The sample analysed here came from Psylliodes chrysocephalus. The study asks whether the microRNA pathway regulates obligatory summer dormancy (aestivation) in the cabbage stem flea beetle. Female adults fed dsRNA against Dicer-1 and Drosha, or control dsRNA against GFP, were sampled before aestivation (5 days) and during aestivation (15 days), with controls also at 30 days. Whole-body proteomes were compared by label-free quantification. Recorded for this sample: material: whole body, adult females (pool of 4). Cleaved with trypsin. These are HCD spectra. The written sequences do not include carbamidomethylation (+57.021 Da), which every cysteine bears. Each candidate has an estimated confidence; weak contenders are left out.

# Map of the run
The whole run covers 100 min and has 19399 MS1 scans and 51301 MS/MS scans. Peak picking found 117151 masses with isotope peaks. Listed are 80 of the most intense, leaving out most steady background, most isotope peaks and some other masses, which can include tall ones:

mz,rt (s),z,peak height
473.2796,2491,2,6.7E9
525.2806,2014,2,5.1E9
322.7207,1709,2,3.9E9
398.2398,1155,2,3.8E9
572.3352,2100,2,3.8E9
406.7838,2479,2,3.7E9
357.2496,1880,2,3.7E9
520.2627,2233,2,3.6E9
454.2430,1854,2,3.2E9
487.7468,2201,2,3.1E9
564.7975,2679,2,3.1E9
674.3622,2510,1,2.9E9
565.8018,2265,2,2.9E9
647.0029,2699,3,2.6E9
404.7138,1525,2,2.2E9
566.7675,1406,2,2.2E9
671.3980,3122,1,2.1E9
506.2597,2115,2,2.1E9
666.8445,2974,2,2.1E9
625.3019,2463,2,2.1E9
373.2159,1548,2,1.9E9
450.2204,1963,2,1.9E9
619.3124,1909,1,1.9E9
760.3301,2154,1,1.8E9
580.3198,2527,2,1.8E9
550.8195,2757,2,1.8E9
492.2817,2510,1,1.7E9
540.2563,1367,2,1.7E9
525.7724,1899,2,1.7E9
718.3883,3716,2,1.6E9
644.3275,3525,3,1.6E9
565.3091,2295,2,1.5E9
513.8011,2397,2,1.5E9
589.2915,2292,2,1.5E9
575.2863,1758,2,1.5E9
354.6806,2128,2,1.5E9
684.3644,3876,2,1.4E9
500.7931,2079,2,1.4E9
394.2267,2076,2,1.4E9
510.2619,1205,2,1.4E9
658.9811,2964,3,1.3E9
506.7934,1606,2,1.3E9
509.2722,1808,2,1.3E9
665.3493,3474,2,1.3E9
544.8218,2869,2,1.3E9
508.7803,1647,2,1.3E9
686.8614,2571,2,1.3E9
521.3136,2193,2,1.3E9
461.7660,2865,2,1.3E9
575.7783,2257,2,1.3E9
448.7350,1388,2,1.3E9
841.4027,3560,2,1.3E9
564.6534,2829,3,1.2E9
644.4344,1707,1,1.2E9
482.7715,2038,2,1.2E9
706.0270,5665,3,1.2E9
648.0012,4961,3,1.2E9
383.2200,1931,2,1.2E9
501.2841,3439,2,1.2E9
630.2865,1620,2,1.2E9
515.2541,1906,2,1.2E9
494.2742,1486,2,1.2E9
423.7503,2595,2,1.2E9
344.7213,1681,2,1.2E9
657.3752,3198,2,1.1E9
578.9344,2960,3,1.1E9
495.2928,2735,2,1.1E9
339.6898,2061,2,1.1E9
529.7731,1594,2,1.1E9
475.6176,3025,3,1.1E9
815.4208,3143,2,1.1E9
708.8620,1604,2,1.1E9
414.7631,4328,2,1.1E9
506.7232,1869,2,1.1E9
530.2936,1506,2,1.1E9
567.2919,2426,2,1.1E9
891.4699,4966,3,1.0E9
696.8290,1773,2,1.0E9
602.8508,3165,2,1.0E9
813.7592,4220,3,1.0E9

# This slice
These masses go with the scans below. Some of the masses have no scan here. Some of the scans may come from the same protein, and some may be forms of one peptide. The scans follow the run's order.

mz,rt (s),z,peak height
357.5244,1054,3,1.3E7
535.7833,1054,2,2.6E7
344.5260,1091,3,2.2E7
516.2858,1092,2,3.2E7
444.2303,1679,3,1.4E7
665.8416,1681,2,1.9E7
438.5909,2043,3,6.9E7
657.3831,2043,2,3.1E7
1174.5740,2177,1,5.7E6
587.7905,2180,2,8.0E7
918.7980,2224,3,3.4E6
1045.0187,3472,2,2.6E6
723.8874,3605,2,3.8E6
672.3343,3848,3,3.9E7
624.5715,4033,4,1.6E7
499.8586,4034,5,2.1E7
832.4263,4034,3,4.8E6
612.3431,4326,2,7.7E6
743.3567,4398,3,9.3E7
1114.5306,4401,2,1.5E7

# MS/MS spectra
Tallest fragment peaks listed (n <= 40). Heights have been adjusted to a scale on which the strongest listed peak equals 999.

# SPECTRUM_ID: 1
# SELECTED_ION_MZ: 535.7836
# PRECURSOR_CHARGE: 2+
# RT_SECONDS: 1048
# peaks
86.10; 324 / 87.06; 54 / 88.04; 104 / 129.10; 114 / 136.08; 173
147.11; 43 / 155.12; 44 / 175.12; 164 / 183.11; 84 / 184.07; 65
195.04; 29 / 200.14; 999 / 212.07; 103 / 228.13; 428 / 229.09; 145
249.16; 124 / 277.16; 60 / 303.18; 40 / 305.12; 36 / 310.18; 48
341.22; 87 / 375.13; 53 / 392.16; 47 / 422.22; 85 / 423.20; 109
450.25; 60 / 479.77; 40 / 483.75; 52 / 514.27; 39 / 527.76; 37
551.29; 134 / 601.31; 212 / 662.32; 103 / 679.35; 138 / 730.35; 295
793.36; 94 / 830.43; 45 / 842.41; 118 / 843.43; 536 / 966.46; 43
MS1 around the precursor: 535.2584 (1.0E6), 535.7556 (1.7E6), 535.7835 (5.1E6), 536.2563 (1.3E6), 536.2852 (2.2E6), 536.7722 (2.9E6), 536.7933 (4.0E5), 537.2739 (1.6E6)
Peak labels: y1 +R = 175.12, y4 +TTH = 514.27, y5 +S = 601.31, y6 +E = 730.35, y7 +L = 843.43, y7(2+) = 422.22, b2 +NI = 228.13, b3 +L = 341.22, a1 = 87.06, a2 = 200.14, imm L/I = 86.10
Leading candidate: NILESTTHR, firm, 99%
Protein: GH18 domain-containing protein (PSYICH_LOCUS14919, A0A9P0D8C6)

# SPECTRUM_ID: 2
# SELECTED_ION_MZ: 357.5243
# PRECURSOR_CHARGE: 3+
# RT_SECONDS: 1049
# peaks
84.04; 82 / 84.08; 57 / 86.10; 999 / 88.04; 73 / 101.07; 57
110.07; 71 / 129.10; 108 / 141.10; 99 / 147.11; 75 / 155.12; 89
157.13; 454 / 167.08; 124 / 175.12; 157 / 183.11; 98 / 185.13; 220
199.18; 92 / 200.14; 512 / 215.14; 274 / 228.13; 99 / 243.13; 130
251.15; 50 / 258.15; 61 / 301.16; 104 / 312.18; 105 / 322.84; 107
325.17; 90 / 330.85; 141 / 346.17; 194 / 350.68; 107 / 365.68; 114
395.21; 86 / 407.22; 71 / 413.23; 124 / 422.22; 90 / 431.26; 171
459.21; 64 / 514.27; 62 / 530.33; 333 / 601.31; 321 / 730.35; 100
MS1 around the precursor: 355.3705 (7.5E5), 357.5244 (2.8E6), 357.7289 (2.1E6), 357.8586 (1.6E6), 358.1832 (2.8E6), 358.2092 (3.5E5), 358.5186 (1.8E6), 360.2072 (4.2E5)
Same neutral mass as scan 1, in a different charge state and at about the same time. Recurring here: that scan's b2, y1, y4, y5, y6 and y7(2+).
Peak labels: y1 +R = 175.12, y2 +H = 312.18, y3 +T = 413.23, y4 +T = 514.27, y5 +S = 601.31, y5(2+) = 301.16, y6 +E = 730.35, y6(2+) = 365.68, y7(2+) +L = 422.22, b2 +NI = 228.13, y3-18 = 395.21, a2 = 200.14, internal-LE-28 = 215.14, internal-LE = 243.13, imm E-18 = 84.04, imm L/I = 86.10, imm H = 110.07
Leading candidate: NILESTTHR, firm, 99%
Protein: GH18 domain-containing protein (PSYICH_LOCUS14919, A0A9P0D8C6)

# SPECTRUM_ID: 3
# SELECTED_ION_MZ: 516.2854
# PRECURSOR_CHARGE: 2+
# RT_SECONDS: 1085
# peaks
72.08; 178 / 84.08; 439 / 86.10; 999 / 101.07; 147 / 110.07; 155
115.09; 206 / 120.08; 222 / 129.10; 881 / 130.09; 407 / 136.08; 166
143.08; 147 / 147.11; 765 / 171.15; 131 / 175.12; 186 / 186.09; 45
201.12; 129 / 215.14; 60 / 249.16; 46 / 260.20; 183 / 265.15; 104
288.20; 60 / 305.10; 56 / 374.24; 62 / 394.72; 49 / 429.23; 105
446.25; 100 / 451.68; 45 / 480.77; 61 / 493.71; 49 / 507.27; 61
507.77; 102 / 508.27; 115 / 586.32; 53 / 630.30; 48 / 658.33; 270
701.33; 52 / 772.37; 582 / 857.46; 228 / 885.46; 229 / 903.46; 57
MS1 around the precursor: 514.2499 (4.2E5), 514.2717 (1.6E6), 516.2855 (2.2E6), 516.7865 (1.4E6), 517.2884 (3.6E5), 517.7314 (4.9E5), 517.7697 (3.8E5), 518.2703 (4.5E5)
Peak labels: y1 +K = 147.11, y2 +L = 260.20, y3 +N = 374.24, y5 +PD = 586.32, y8(2+) +AFR = 480.77, b2 +AA = 143.08, b4 +FR = 446.25, b6 +PD = 658.33, b7 +N = 772.37, b8 +L = 885.46, y1-18 = 129.10, y1-17 = 130.09, a2 = 115.09, a8 = 857.46, precursor-17(2+) = 507.77, imm K-17 = 84.08, imm L/I = 86.10, imm F = 120.08
Leading candidate: AAFRPDNLK, firm, 99%
Protein: GH18 domain-containing protein (PSYICH_LOCUS14919, A0A9P0D8C6)

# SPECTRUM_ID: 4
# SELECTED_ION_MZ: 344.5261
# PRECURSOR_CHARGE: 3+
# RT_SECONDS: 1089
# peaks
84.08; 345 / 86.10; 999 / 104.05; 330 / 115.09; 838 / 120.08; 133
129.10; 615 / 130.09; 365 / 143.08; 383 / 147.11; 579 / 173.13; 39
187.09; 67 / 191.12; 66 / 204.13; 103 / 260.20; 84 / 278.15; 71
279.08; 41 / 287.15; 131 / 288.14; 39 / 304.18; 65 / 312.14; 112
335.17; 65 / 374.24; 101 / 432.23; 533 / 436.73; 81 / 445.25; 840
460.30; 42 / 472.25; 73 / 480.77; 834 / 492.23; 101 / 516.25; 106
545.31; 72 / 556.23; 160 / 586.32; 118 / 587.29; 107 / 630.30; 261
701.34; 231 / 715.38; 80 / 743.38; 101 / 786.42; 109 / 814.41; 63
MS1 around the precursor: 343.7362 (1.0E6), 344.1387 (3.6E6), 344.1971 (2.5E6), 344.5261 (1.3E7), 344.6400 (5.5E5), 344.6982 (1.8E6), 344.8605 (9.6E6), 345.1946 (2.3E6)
Same neutral mass as scan 3, at another charge and at about the same time. Recurring here: scan 3's b2, y1, y2, y3, y5 and y8(2+).
Peak labels: y1 +K = 147.11, y2 +L = 260.20, y3 +N = 374.24, y5 +PD = 586.32, y7(2+) +FR = 445.25, y8(2+) +A = 480.77, b2 +AA = 143.08, y1-18 = 129.10, y1-17 = 130.09, y7-17(2+) = 436.73, a2 = 115.09, internal-FR = 304.18, internal-FRPD = 516.25, imm K-17 = 84.08, imm L/I = 86.10, imm F = 120.08
Leading candidate: AAFRPDNLK, firm, 99%
Protein: GH18 domain-containing protein (PSYICH_LOCUS14919, A0A9P0D8C6)

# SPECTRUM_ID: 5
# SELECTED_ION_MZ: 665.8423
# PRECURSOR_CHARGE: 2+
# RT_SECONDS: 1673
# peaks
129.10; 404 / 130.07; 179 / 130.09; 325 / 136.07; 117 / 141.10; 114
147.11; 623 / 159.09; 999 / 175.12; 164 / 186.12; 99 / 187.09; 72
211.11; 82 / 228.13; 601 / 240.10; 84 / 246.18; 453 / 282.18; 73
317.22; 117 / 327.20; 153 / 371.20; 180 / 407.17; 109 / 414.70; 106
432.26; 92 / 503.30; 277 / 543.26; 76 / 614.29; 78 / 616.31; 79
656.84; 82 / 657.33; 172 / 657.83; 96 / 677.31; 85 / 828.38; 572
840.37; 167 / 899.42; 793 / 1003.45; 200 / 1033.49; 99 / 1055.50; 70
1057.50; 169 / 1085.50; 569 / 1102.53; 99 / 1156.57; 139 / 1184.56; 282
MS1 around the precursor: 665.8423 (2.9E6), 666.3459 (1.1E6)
Peak labels: y1 +K = 147.11, y2 +V = 246.18, y3 +W = 432.26, y4 +A = 503.30, b3 +RVD = 371.20, b5 +EN = 614.29, b7 +VD = 828.38, b7(2+) = 414.70, b8 +A = 899.42, b9 +W = 1085.50, b9(2+) = 543.26, b10 +V = 1184.56, y1-18 = 129.10, y1-17 = 130.09, y9-18 = 1057.50, y10-18 = 1156.57, precursor-18(2+) = 656.84, imm W = 159.09
Leading candidate: RVDENVDAWVK, firm, 99%
Protein: GH18 domain-containing protein (PSYICH_LOCUS14919, A0A9P0D8C6)

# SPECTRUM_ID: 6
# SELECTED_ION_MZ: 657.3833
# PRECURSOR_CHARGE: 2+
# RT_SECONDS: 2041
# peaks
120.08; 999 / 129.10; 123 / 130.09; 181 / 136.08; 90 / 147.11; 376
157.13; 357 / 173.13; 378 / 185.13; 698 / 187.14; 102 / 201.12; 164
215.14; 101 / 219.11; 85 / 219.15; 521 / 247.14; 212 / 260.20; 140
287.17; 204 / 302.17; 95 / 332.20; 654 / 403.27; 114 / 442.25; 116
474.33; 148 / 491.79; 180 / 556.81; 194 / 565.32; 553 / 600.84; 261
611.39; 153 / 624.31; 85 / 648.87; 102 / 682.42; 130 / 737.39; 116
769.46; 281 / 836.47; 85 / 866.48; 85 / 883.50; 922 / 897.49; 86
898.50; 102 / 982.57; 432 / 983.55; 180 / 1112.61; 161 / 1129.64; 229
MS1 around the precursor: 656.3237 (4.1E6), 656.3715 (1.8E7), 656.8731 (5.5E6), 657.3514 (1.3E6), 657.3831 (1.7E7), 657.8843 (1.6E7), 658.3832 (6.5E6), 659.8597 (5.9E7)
Peak labels: y1 +K = 147.11, y2 +I = 260.20, y4 +TL = 474.33, y5 +H = 611.39, y6 +A = 682.42, y7 +S = 769.46, y8 +N = 883.50, y8(2+) = 442.25, y9 +V = 982.57, y9(2+) = 491.79, y10 +F = 1129.64, y10(2+) = 565.32, y11(2+) +A = 600.84, b2 +LA = 185.13, b3 +F = 332.20, y1-18 = 129.10, y1-17 = 130.09, y8-17 = 866.48, y10-17 = 1112.61, y10-17(2+) = 556.81, a2 = 157.13, precursor-17(2+) = 648.87, internal-TL-28 = 187.14, internal-TL = 215.14, internal-AF = 219.11, internal-FV-28 = 219.15, internal-FV = 247.14, imm F = 120.08
Leading candidate: LAFVNSAHTLIK, firm, 99%
Protein: GH18 domain-containing protein (PSYICH_LOCUS14919, A0A9P0D8C6)

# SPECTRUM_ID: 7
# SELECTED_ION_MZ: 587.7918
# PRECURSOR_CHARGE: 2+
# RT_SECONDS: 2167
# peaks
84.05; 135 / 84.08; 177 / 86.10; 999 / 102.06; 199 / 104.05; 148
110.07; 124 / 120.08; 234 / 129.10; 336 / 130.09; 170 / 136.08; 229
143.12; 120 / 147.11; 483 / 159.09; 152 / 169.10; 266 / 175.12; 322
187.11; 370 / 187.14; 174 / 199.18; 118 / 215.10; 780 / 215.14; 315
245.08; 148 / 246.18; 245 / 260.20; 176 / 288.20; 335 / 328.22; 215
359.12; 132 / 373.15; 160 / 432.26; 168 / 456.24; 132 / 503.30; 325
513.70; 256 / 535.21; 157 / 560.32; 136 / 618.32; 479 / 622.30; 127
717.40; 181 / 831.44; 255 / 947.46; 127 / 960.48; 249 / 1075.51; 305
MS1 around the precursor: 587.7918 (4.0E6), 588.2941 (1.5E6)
Compared with scan 5, this peptide measures about 156.10 Da lighter. Recurring here: scan 5's y1, y2, y3 and y4. Shifted by that mass: scan 5's b3 to 215.10 (b2 here).
Peak labels: y1 +K = 147.11, y2 +V = 246.18, y3 +W = 432.26, y4 +A = 503.30, y5 +D = 618.32, y6 +V = 717.40, y7 +N = 831.44, y8 +E = 960.48, y9 +D = 1075.51, b2 +VD = 215.10, y1-18 = 129.10, y1-17 = 130.09, a2 = 187.11, internal-DE = 245.08, imm E-18 = 84.05, imm K-17 = 84.08, imm E = 102.06, imm W = 159.09
Leading candidate: VDENVDAWVK, firm, 99%
Protein: GH18 domain-containing protein (PSYICH_LOCUS14919, A0A9P0D8C6)

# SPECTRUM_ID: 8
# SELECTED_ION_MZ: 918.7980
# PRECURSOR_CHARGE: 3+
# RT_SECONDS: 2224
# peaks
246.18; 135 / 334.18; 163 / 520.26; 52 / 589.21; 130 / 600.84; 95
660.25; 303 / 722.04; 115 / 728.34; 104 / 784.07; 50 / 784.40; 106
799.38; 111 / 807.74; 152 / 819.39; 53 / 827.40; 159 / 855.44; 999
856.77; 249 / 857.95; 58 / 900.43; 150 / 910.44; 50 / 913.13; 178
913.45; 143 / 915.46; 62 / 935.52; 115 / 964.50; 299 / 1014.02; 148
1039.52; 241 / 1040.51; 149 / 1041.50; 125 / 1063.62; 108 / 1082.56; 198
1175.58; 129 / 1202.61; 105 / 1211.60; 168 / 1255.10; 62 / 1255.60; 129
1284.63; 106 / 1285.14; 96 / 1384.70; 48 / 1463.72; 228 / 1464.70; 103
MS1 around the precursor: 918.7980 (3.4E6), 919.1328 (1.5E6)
Peak labels: y2 +VK = 246.18, y8 = 935.52, y9 +K = 1063.62, y10(2+) +H = 600.84, y17(2+) = 964.50, y18(2+) +V = 1014.02, y19(2+) +H = 1082.56, y21(2+) +GE = 1175.58, y23(3+) +FA = 856.77, b3 +SVF = 334.18, b7 = 728.34, b8 +V = 827.40, b10 +VD = 1041.50, b17(2+) = 910.44, b23(2+) = 1255.10, y22-17(2+) = 1202.61, precursor-17(3+) = 913.13, b23(2+) M+1 = 1255.60
Leading candidate: SVFAGEHVVDANAEQHKEQFTALVK, good, 90%
Protein: GH18 domain-containing protein (PSYICH_LOCUS14919, A0A9P0D8C6)

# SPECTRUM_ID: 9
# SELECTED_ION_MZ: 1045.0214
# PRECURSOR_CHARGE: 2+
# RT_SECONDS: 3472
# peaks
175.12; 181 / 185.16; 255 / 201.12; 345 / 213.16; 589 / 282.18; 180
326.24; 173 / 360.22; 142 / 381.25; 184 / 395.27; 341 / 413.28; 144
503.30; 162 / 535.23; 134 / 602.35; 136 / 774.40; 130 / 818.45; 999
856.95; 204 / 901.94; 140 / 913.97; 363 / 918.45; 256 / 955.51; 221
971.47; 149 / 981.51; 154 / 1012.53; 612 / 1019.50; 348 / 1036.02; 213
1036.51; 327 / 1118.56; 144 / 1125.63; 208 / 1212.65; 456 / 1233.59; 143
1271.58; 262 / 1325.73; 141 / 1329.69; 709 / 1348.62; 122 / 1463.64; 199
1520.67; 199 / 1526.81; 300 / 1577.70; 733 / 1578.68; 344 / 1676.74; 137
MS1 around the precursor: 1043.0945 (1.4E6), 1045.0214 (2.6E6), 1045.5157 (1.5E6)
Peak labels: y3 +NVK = 360.22, y5 +EL = 602.35, y7 +GD = 774.40, y9 +GS = 918.45, y10 +T = 1019.50, y11 +V = 1118.56, y12 +D = 1233.59, y13 +D = 1348.62, y14 +N[Deamidated] = 1463.64, y15 +G = 1520.67, y16 +G = 1577.70, y17 +V = 1676.74, b2 +VL = 213.16, b3 +L = 326.24, b4 +S = 413.28, b10 = 971.47, b4-18 = 395.27, a2 = 185.16, precursor-18(2+) = 1036.02, precursor-17(2+) = 1036.51, internal-LS = 201.12
Leading candidate: VLLSVGGN[Deamidated]DDVTGSGDELNVK, firm, 99%
Protein: GH18 domain-containing protein (PSYICH_LOCUS14919, A0A9P0D8C6)

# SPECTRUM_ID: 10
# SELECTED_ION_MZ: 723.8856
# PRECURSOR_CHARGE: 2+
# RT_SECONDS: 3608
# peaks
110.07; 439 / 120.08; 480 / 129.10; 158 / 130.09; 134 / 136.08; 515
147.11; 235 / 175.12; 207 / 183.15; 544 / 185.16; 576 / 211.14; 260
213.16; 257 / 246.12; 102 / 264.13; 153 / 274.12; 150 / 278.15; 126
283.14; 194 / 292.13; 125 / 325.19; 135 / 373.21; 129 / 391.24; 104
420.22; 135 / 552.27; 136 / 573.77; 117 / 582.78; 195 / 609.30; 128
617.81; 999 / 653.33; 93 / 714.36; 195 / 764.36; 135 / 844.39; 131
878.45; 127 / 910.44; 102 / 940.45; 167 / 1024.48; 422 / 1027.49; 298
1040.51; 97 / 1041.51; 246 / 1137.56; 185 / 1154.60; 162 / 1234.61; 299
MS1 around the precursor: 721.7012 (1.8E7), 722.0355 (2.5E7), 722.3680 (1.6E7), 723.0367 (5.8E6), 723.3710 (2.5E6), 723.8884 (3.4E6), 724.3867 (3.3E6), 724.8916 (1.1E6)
Peak labels: y1 +K = 147.11, y2 +M = 278.15, y3 +I = 391.24, y5 +FD = 653.33, y7 +EQ = 910.44, y8 +N = 1024.48, y9 +L = 1137.56, y10 +P = 1234.61, y10(2+) = 617.81, b2 +LV = 213.16, y1-18 = 129.10, y1-17 = 130.09, y6-17 = 764.36, y10-17(2+) = 609.30, a2 = 185.16, internal-PL-28 = 183.15, internal-PL = 211.14, internal-PLN = 325.19, imm F = 120.08
Leading candidate: LVPLNEQFDIMK, firm, 99%
Protein: GH18 domain-containing protein (PSYICH_LOCUS14919, A0A9P0D8C6)

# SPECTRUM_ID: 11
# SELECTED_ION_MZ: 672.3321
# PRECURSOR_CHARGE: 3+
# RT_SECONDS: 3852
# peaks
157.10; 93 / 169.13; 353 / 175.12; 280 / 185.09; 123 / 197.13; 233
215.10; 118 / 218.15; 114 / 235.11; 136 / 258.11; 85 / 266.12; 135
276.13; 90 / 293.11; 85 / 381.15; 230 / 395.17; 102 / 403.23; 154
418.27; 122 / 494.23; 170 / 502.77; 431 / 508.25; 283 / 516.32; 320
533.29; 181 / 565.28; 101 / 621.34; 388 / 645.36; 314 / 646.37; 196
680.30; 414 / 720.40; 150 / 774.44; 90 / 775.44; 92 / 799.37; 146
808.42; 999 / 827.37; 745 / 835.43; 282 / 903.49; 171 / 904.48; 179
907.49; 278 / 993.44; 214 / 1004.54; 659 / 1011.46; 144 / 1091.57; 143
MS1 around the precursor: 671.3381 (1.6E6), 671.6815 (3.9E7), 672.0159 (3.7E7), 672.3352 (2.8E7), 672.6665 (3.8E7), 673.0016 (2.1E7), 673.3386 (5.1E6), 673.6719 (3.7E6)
Peak labels: y1 +R = 175.12, y3 +ID = 403.23, y4 +L = 516.32, y5 +E = 645.36, y6 +Y = 808.42, y7 +V = 907.49, y8 +P = 1004.54, y8(2+) = 502.77, y9 +S = 1091.57, b3 +NEH = 381.15, b4 +L = 494.23, b5 +A = 565.28, b6 +D = 680.30, b7 +F = 827.37, b9 +PS = 1011.46, b9-18 = 993.44, a7 = 799.37, internal-PS-28 = 157.10, internal-PV-28 = 169.13, internal-PS = 185.09, internal-PV = 197.13, internal-YE = 293.11
Leading candidate: NEHLADFPSPVYELIDR, firm, 99%
Protein: GH18 domain-containing protein (PSYICH_LOCUS14919, A0A9P0D8C6)
Apparently also in the isolation window: HQEIIVDFQEQIDSLAK, 3+, precursor 671.68. Ions: y2 = 218.15, b2 = 266.12, b3 = 395.17, y4 = 418.27, b4 = 508.25, y5 = 533.29, b5 = 621.34, y6 = 646.37, b6 = 720.40, y7 = 774.44, b7 = 835.43

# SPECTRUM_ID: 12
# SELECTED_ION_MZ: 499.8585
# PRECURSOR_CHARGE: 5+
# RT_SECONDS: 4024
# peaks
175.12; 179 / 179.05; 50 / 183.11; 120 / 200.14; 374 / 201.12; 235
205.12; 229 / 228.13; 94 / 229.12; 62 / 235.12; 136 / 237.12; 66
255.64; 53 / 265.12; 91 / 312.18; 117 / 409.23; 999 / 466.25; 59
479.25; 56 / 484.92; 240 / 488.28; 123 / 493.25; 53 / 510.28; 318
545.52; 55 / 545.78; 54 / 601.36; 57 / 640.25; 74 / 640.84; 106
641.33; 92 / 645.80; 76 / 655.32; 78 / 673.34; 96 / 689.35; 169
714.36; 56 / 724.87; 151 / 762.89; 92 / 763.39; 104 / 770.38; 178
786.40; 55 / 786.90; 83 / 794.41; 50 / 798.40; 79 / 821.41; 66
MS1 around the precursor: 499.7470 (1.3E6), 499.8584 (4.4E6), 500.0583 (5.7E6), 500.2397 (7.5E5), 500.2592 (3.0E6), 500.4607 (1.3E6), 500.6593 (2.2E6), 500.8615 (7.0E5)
Peak labels: y1 +R = 175.12, y2 +H = 312.18, y3 +P = 409.23, y3(2+) = 205.12, y4 +T = 510.28, y4(2+) = 255.64, y5 +Y = 673.34, y10(2+) = 645.80, y13(2+) +IAL = 794.41, b2 +NL = 228.13, y4-17 = 493.25, a2 = 200.14, internal-LD-28 = 201.12, internal-LD = 229.12, internal-PH = 235.12, internal-YT-28 = 237.12, internal-YT = 265.12
Leading candidate: NLAPHLDFIALHAFDFYTPHR, good, 90%
Protein: GH18 domain-containing protein (PSYICH_LOCUS14919, A0A9P0D8C6)

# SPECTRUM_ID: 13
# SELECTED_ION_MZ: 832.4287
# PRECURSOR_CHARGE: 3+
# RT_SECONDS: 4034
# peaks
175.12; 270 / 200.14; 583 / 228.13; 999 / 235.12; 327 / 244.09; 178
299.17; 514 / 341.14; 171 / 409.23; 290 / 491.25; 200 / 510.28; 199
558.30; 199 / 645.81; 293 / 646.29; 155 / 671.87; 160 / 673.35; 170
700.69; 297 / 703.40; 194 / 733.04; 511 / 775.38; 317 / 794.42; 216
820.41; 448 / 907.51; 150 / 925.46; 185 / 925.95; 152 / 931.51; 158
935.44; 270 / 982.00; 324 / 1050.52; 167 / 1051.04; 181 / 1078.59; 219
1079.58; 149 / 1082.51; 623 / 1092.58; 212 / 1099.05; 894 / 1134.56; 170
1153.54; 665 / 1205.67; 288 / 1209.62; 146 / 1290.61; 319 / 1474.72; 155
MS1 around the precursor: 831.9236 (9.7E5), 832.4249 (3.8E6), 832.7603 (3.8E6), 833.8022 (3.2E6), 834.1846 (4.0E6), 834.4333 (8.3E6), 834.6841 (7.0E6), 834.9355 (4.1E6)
The same neutral mass as scan 12, in a different charge state and at about the same time. Shared peaks include scan 12's b2, y1, y3, y4, y5 and y10(2+).
Peak labels: y1 +R = 175.12, y3 +PH = 409.23, y4 +T = 510.28, y5 +Y = 673.35, y6 +F = 820.41, y7 +D = 935.44, y8 +F = 1082.51, y9 +A = 1153.54, y10 +H = 1290.61, y10(2+) = 645.81, y12 +AL = 1474.72, y15(2+) +DFI = 925.46, y16(2+) +L = 982.00, y17(2+) +H = 1050.52, y18(2+) +P = 1099.05, y18(3+) = 733.04, y19(2+) +A = 1134.56, b2 +NL = 228.13, b3 +A = 299.17, b10 = 1092.58, b11 +L = 1205.67, b12(2+) +H = 671.87, a2 = 200.14, internal-PH = 235.12
Leading candidate: NLAPHLDFIALHAFDFYTPHR, firm, 99%
Protein: GH18 domain-containing protein (PSYICH_LOCUS14919, A0A9P0D8C6)
Apparently also in the isolation window: LPNEMFEVLVQSEK, 2+, precursor 831.93. Ions: y6 = 703.40, y8 = 931.51, y9 = 1078.59, y10 = 1209.62

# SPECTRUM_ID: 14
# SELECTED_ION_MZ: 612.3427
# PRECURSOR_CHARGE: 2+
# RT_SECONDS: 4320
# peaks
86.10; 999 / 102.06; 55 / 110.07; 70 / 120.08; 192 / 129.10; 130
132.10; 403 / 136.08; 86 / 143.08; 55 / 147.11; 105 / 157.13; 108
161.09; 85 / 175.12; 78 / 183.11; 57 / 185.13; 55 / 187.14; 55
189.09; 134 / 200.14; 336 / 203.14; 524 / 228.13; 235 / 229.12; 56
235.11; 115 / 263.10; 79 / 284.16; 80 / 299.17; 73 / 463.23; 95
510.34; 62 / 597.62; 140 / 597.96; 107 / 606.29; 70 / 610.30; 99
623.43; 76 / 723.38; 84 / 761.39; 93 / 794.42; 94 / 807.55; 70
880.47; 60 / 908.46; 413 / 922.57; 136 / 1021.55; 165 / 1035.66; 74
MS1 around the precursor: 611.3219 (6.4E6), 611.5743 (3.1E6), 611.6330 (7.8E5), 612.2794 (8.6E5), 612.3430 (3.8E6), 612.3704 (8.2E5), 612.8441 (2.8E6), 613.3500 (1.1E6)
Peak labels: y1 +L = 132.10, y2 +A = 203.14, b2 +NL = 228.13, b3 +A = 299.17, b7 = 761.39, b8 +F = 908.46, b9 +I = 1021.55, y2-18 = 185.13, a2 = 200.14, a8 = 880.47, internal-LD = 229.12, internal-DF-28 = 235.11, internal-DF = 263.10, internal-PHLD = 463.23, internal-PHLDF = 610.30, internal-PHLDFI = 723.38, imm L/I = 86.10, imm H = 110.07, imm F = 120.08
Leading candidate: NLAPHLDFIAL, firm, 99%
Protein: GH18 domain-containing protein (PSYICH_LOCUS14919, A0A9P0D8C6)

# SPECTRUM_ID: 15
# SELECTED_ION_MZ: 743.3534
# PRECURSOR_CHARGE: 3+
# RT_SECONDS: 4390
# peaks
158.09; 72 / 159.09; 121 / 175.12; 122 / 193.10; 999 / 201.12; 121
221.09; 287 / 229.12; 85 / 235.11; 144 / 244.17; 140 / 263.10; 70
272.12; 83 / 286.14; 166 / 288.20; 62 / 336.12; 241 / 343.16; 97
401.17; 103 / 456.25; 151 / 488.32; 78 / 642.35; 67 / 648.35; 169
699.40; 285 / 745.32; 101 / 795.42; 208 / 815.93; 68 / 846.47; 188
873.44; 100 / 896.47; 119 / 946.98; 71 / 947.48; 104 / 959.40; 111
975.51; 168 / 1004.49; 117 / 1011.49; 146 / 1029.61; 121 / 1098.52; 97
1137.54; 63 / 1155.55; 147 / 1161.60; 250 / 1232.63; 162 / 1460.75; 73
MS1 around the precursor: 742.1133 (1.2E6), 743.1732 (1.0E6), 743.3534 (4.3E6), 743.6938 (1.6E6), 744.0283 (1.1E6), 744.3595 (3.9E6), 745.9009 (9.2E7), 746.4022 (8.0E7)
Peak labels: y2 +PK = 244.17, y6 = 699.40, y7 +F = 846.47, y8 +E = 975.51, y9 +W = 1161.60, y10 +A = 1232.63, y12 +DL = 1460.75, y14(2+) +GL = 815.93, y15(2+) +D = 873.44, y16(2+) +F = 946.98, y17(2+) +D = 1004.49, b2 +GY = 221.09, b3 +D = 336.12, a2 = 193.10, internal-LD-28 = 201.12, internal-LD = 229.12, internal-DF-28 = 235.11, internal-DF = 263.10, internal-DGL = 286.14, internal-DGLD = 401.17, internal-PETK = 456.25, imm W = 159.09, y16(2+) M+1 = 947.48
Leading candidate: GYDFDGLDLAWEFPETKPK, firm, 99%
Protein: GH18 domain-containing protein (PSYICH_LOCUS14919, A0A9P0D8C6)

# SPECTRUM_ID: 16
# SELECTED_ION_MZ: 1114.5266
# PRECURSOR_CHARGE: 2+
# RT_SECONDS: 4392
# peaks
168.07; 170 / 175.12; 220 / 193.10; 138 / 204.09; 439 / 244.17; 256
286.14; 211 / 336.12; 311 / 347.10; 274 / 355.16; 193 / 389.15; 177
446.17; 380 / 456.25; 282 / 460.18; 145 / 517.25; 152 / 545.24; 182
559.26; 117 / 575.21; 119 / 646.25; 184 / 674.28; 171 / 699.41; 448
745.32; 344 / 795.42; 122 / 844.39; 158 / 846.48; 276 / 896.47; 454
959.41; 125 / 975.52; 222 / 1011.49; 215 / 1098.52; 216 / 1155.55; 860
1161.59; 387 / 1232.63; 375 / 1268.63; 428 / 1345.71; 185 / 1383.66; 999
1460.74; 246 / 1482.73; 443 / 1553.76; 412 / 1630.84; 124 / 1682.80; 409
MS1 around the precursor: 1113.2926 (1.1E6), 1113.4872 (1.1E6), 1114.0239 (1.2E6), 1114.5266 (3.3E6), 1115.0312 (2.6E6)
The same neutral mass as scan 15, in a different charge state and at about the same time. The peaks in common include scan 15's b3, y2, y6, y7, y8, y9, y10 and y12.
Peak labels: y2 +PK = 244.17, y6 = 699.41, y7 +F = 846.48, y8 +E = 975.52, y9 +W = 1161.59, y10 +A = 1232.63, y11 +L = 1345.71, y12 +D = 1460.74, y14 +GL = 1630.84, b3 +GYD = 336.12, a2 = 193.10, internal-PETK = 456.25
Leading candidate: GYDFDGLDLAWEFPETKPK, firm, 99%
Protein: GH18 domain-containing protein (PSYICH_LOCUS14919, A0A9P0D8C6)
Apparently also in the isolation window: VGECVEAVDLGSDTFCSLIR, 2+, precursor 1114.02. Ions: y1 = 175.12, b3 = 286.14, b4 = 446.17, b5 = 545.24, b6 = 674.28, b7 = 745.32, y6 = 795.42, b8 = 844.39, y7 = 896.47, b9 = 959.41, y8 = 1011.49, y9 = 1098.52, y10 = 1155.55, y11 = 1268.63, y12 = 1383.66, y13 = 1482.73, y14 = 1553.76, y15 = 1682.80

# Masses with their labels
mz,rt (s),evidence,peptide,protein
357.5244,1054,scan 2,NILESTTHR,GH18 domain-containing protein (A0A9P0D8C6)
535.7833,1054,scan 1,NILESTTHR,GH18 domain-containing protein (A0A9P0D8C6)
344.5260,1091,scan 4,AAFRPDNLK,GH18 domain-containing protein (A0A9P0D8C6)
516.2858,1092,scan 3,AAFRPDNLK,GH18 domain-containing protein (A0A9P0D8C6)
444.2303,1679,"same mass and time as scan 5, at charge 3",RVDENVDAWVK,GH18 domain-containing protein (A0A9P0D8C6)
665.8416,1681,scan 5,RVDENVDAWVK,GH18 domain-containing protein (A0A9P0D8C6)
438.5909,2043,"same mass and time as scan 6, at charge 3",LAFVNSAHTLIK,GH18 domain-containing protein (A0A9P0D8C6)
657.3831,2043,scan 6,LAFVNSAHTLIK,GH18 domain-containing protein (A0A9P0D8C6)
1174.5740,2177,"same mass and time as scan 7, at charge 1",VDENVDAWVK,GH18 domain-containing protein (A0A9P0D8C6)
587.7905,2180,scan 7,VDENVDAWVK,GH18 domain-containing protein (A0A9P0D8C6)
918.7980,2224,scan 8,SVFAGEHVVDANAEQHKEQFTALVK,GH18 domain-containing protein (A0A9P0D8C6)
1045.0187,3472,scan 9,VLLSVGGN[Deamidated]DDVTGSGDELNVK,GH18 domain-containing protein (A0A9P0D8C6)
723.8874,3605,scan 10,LVPLNEQFDIMK,GH18 domain-containing protein (A0A9P0D8C6)
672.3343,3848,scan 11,NEHLADFPSPVYELIDR,GH18 domain-containing protein (A0A9P0D8C6)
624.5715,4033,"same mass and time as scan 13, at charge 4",NLAPHLDFIALHAFDFYTPHR,GH18 domain-containing protein (A0A9P0D8C6)
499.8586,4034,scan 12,NLAPHLDFIALHAFDFYTPHR,GH18 domain-containing protein (A0A9P0D8C6)
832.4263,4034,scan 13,NLAPHLDFIALHAFDFYTPHR,GH18 domain-containing protein (A0A9P0D8C6)
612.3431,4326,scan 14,NLAPHLDFIAL,GH18 domain-containing protein (A0A9P0D8C6)
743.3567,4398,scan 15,GYDFDGLDLAWEFPETKPK,GH18 domain-containing protein (A0A9P0D8C6)
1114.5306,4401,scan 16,GYDFDGLDLAWEFPETKPK,GH18 domain-containing protein (A0A9P0D8C6)

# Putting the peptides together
- Scans 1, 2, 3, 4, 5, 6, 7, 8, 9, 10, 11, 12, 13, 14, 15 and 16: 12 peptides of GH18 domain-containing protein (PSYICH_LOCUS14919, A0A9P0D8C6). These scans cover residues 69-80, 98-118, 121-160, 175-199, 203-211 and 230-278 of its 432 residues.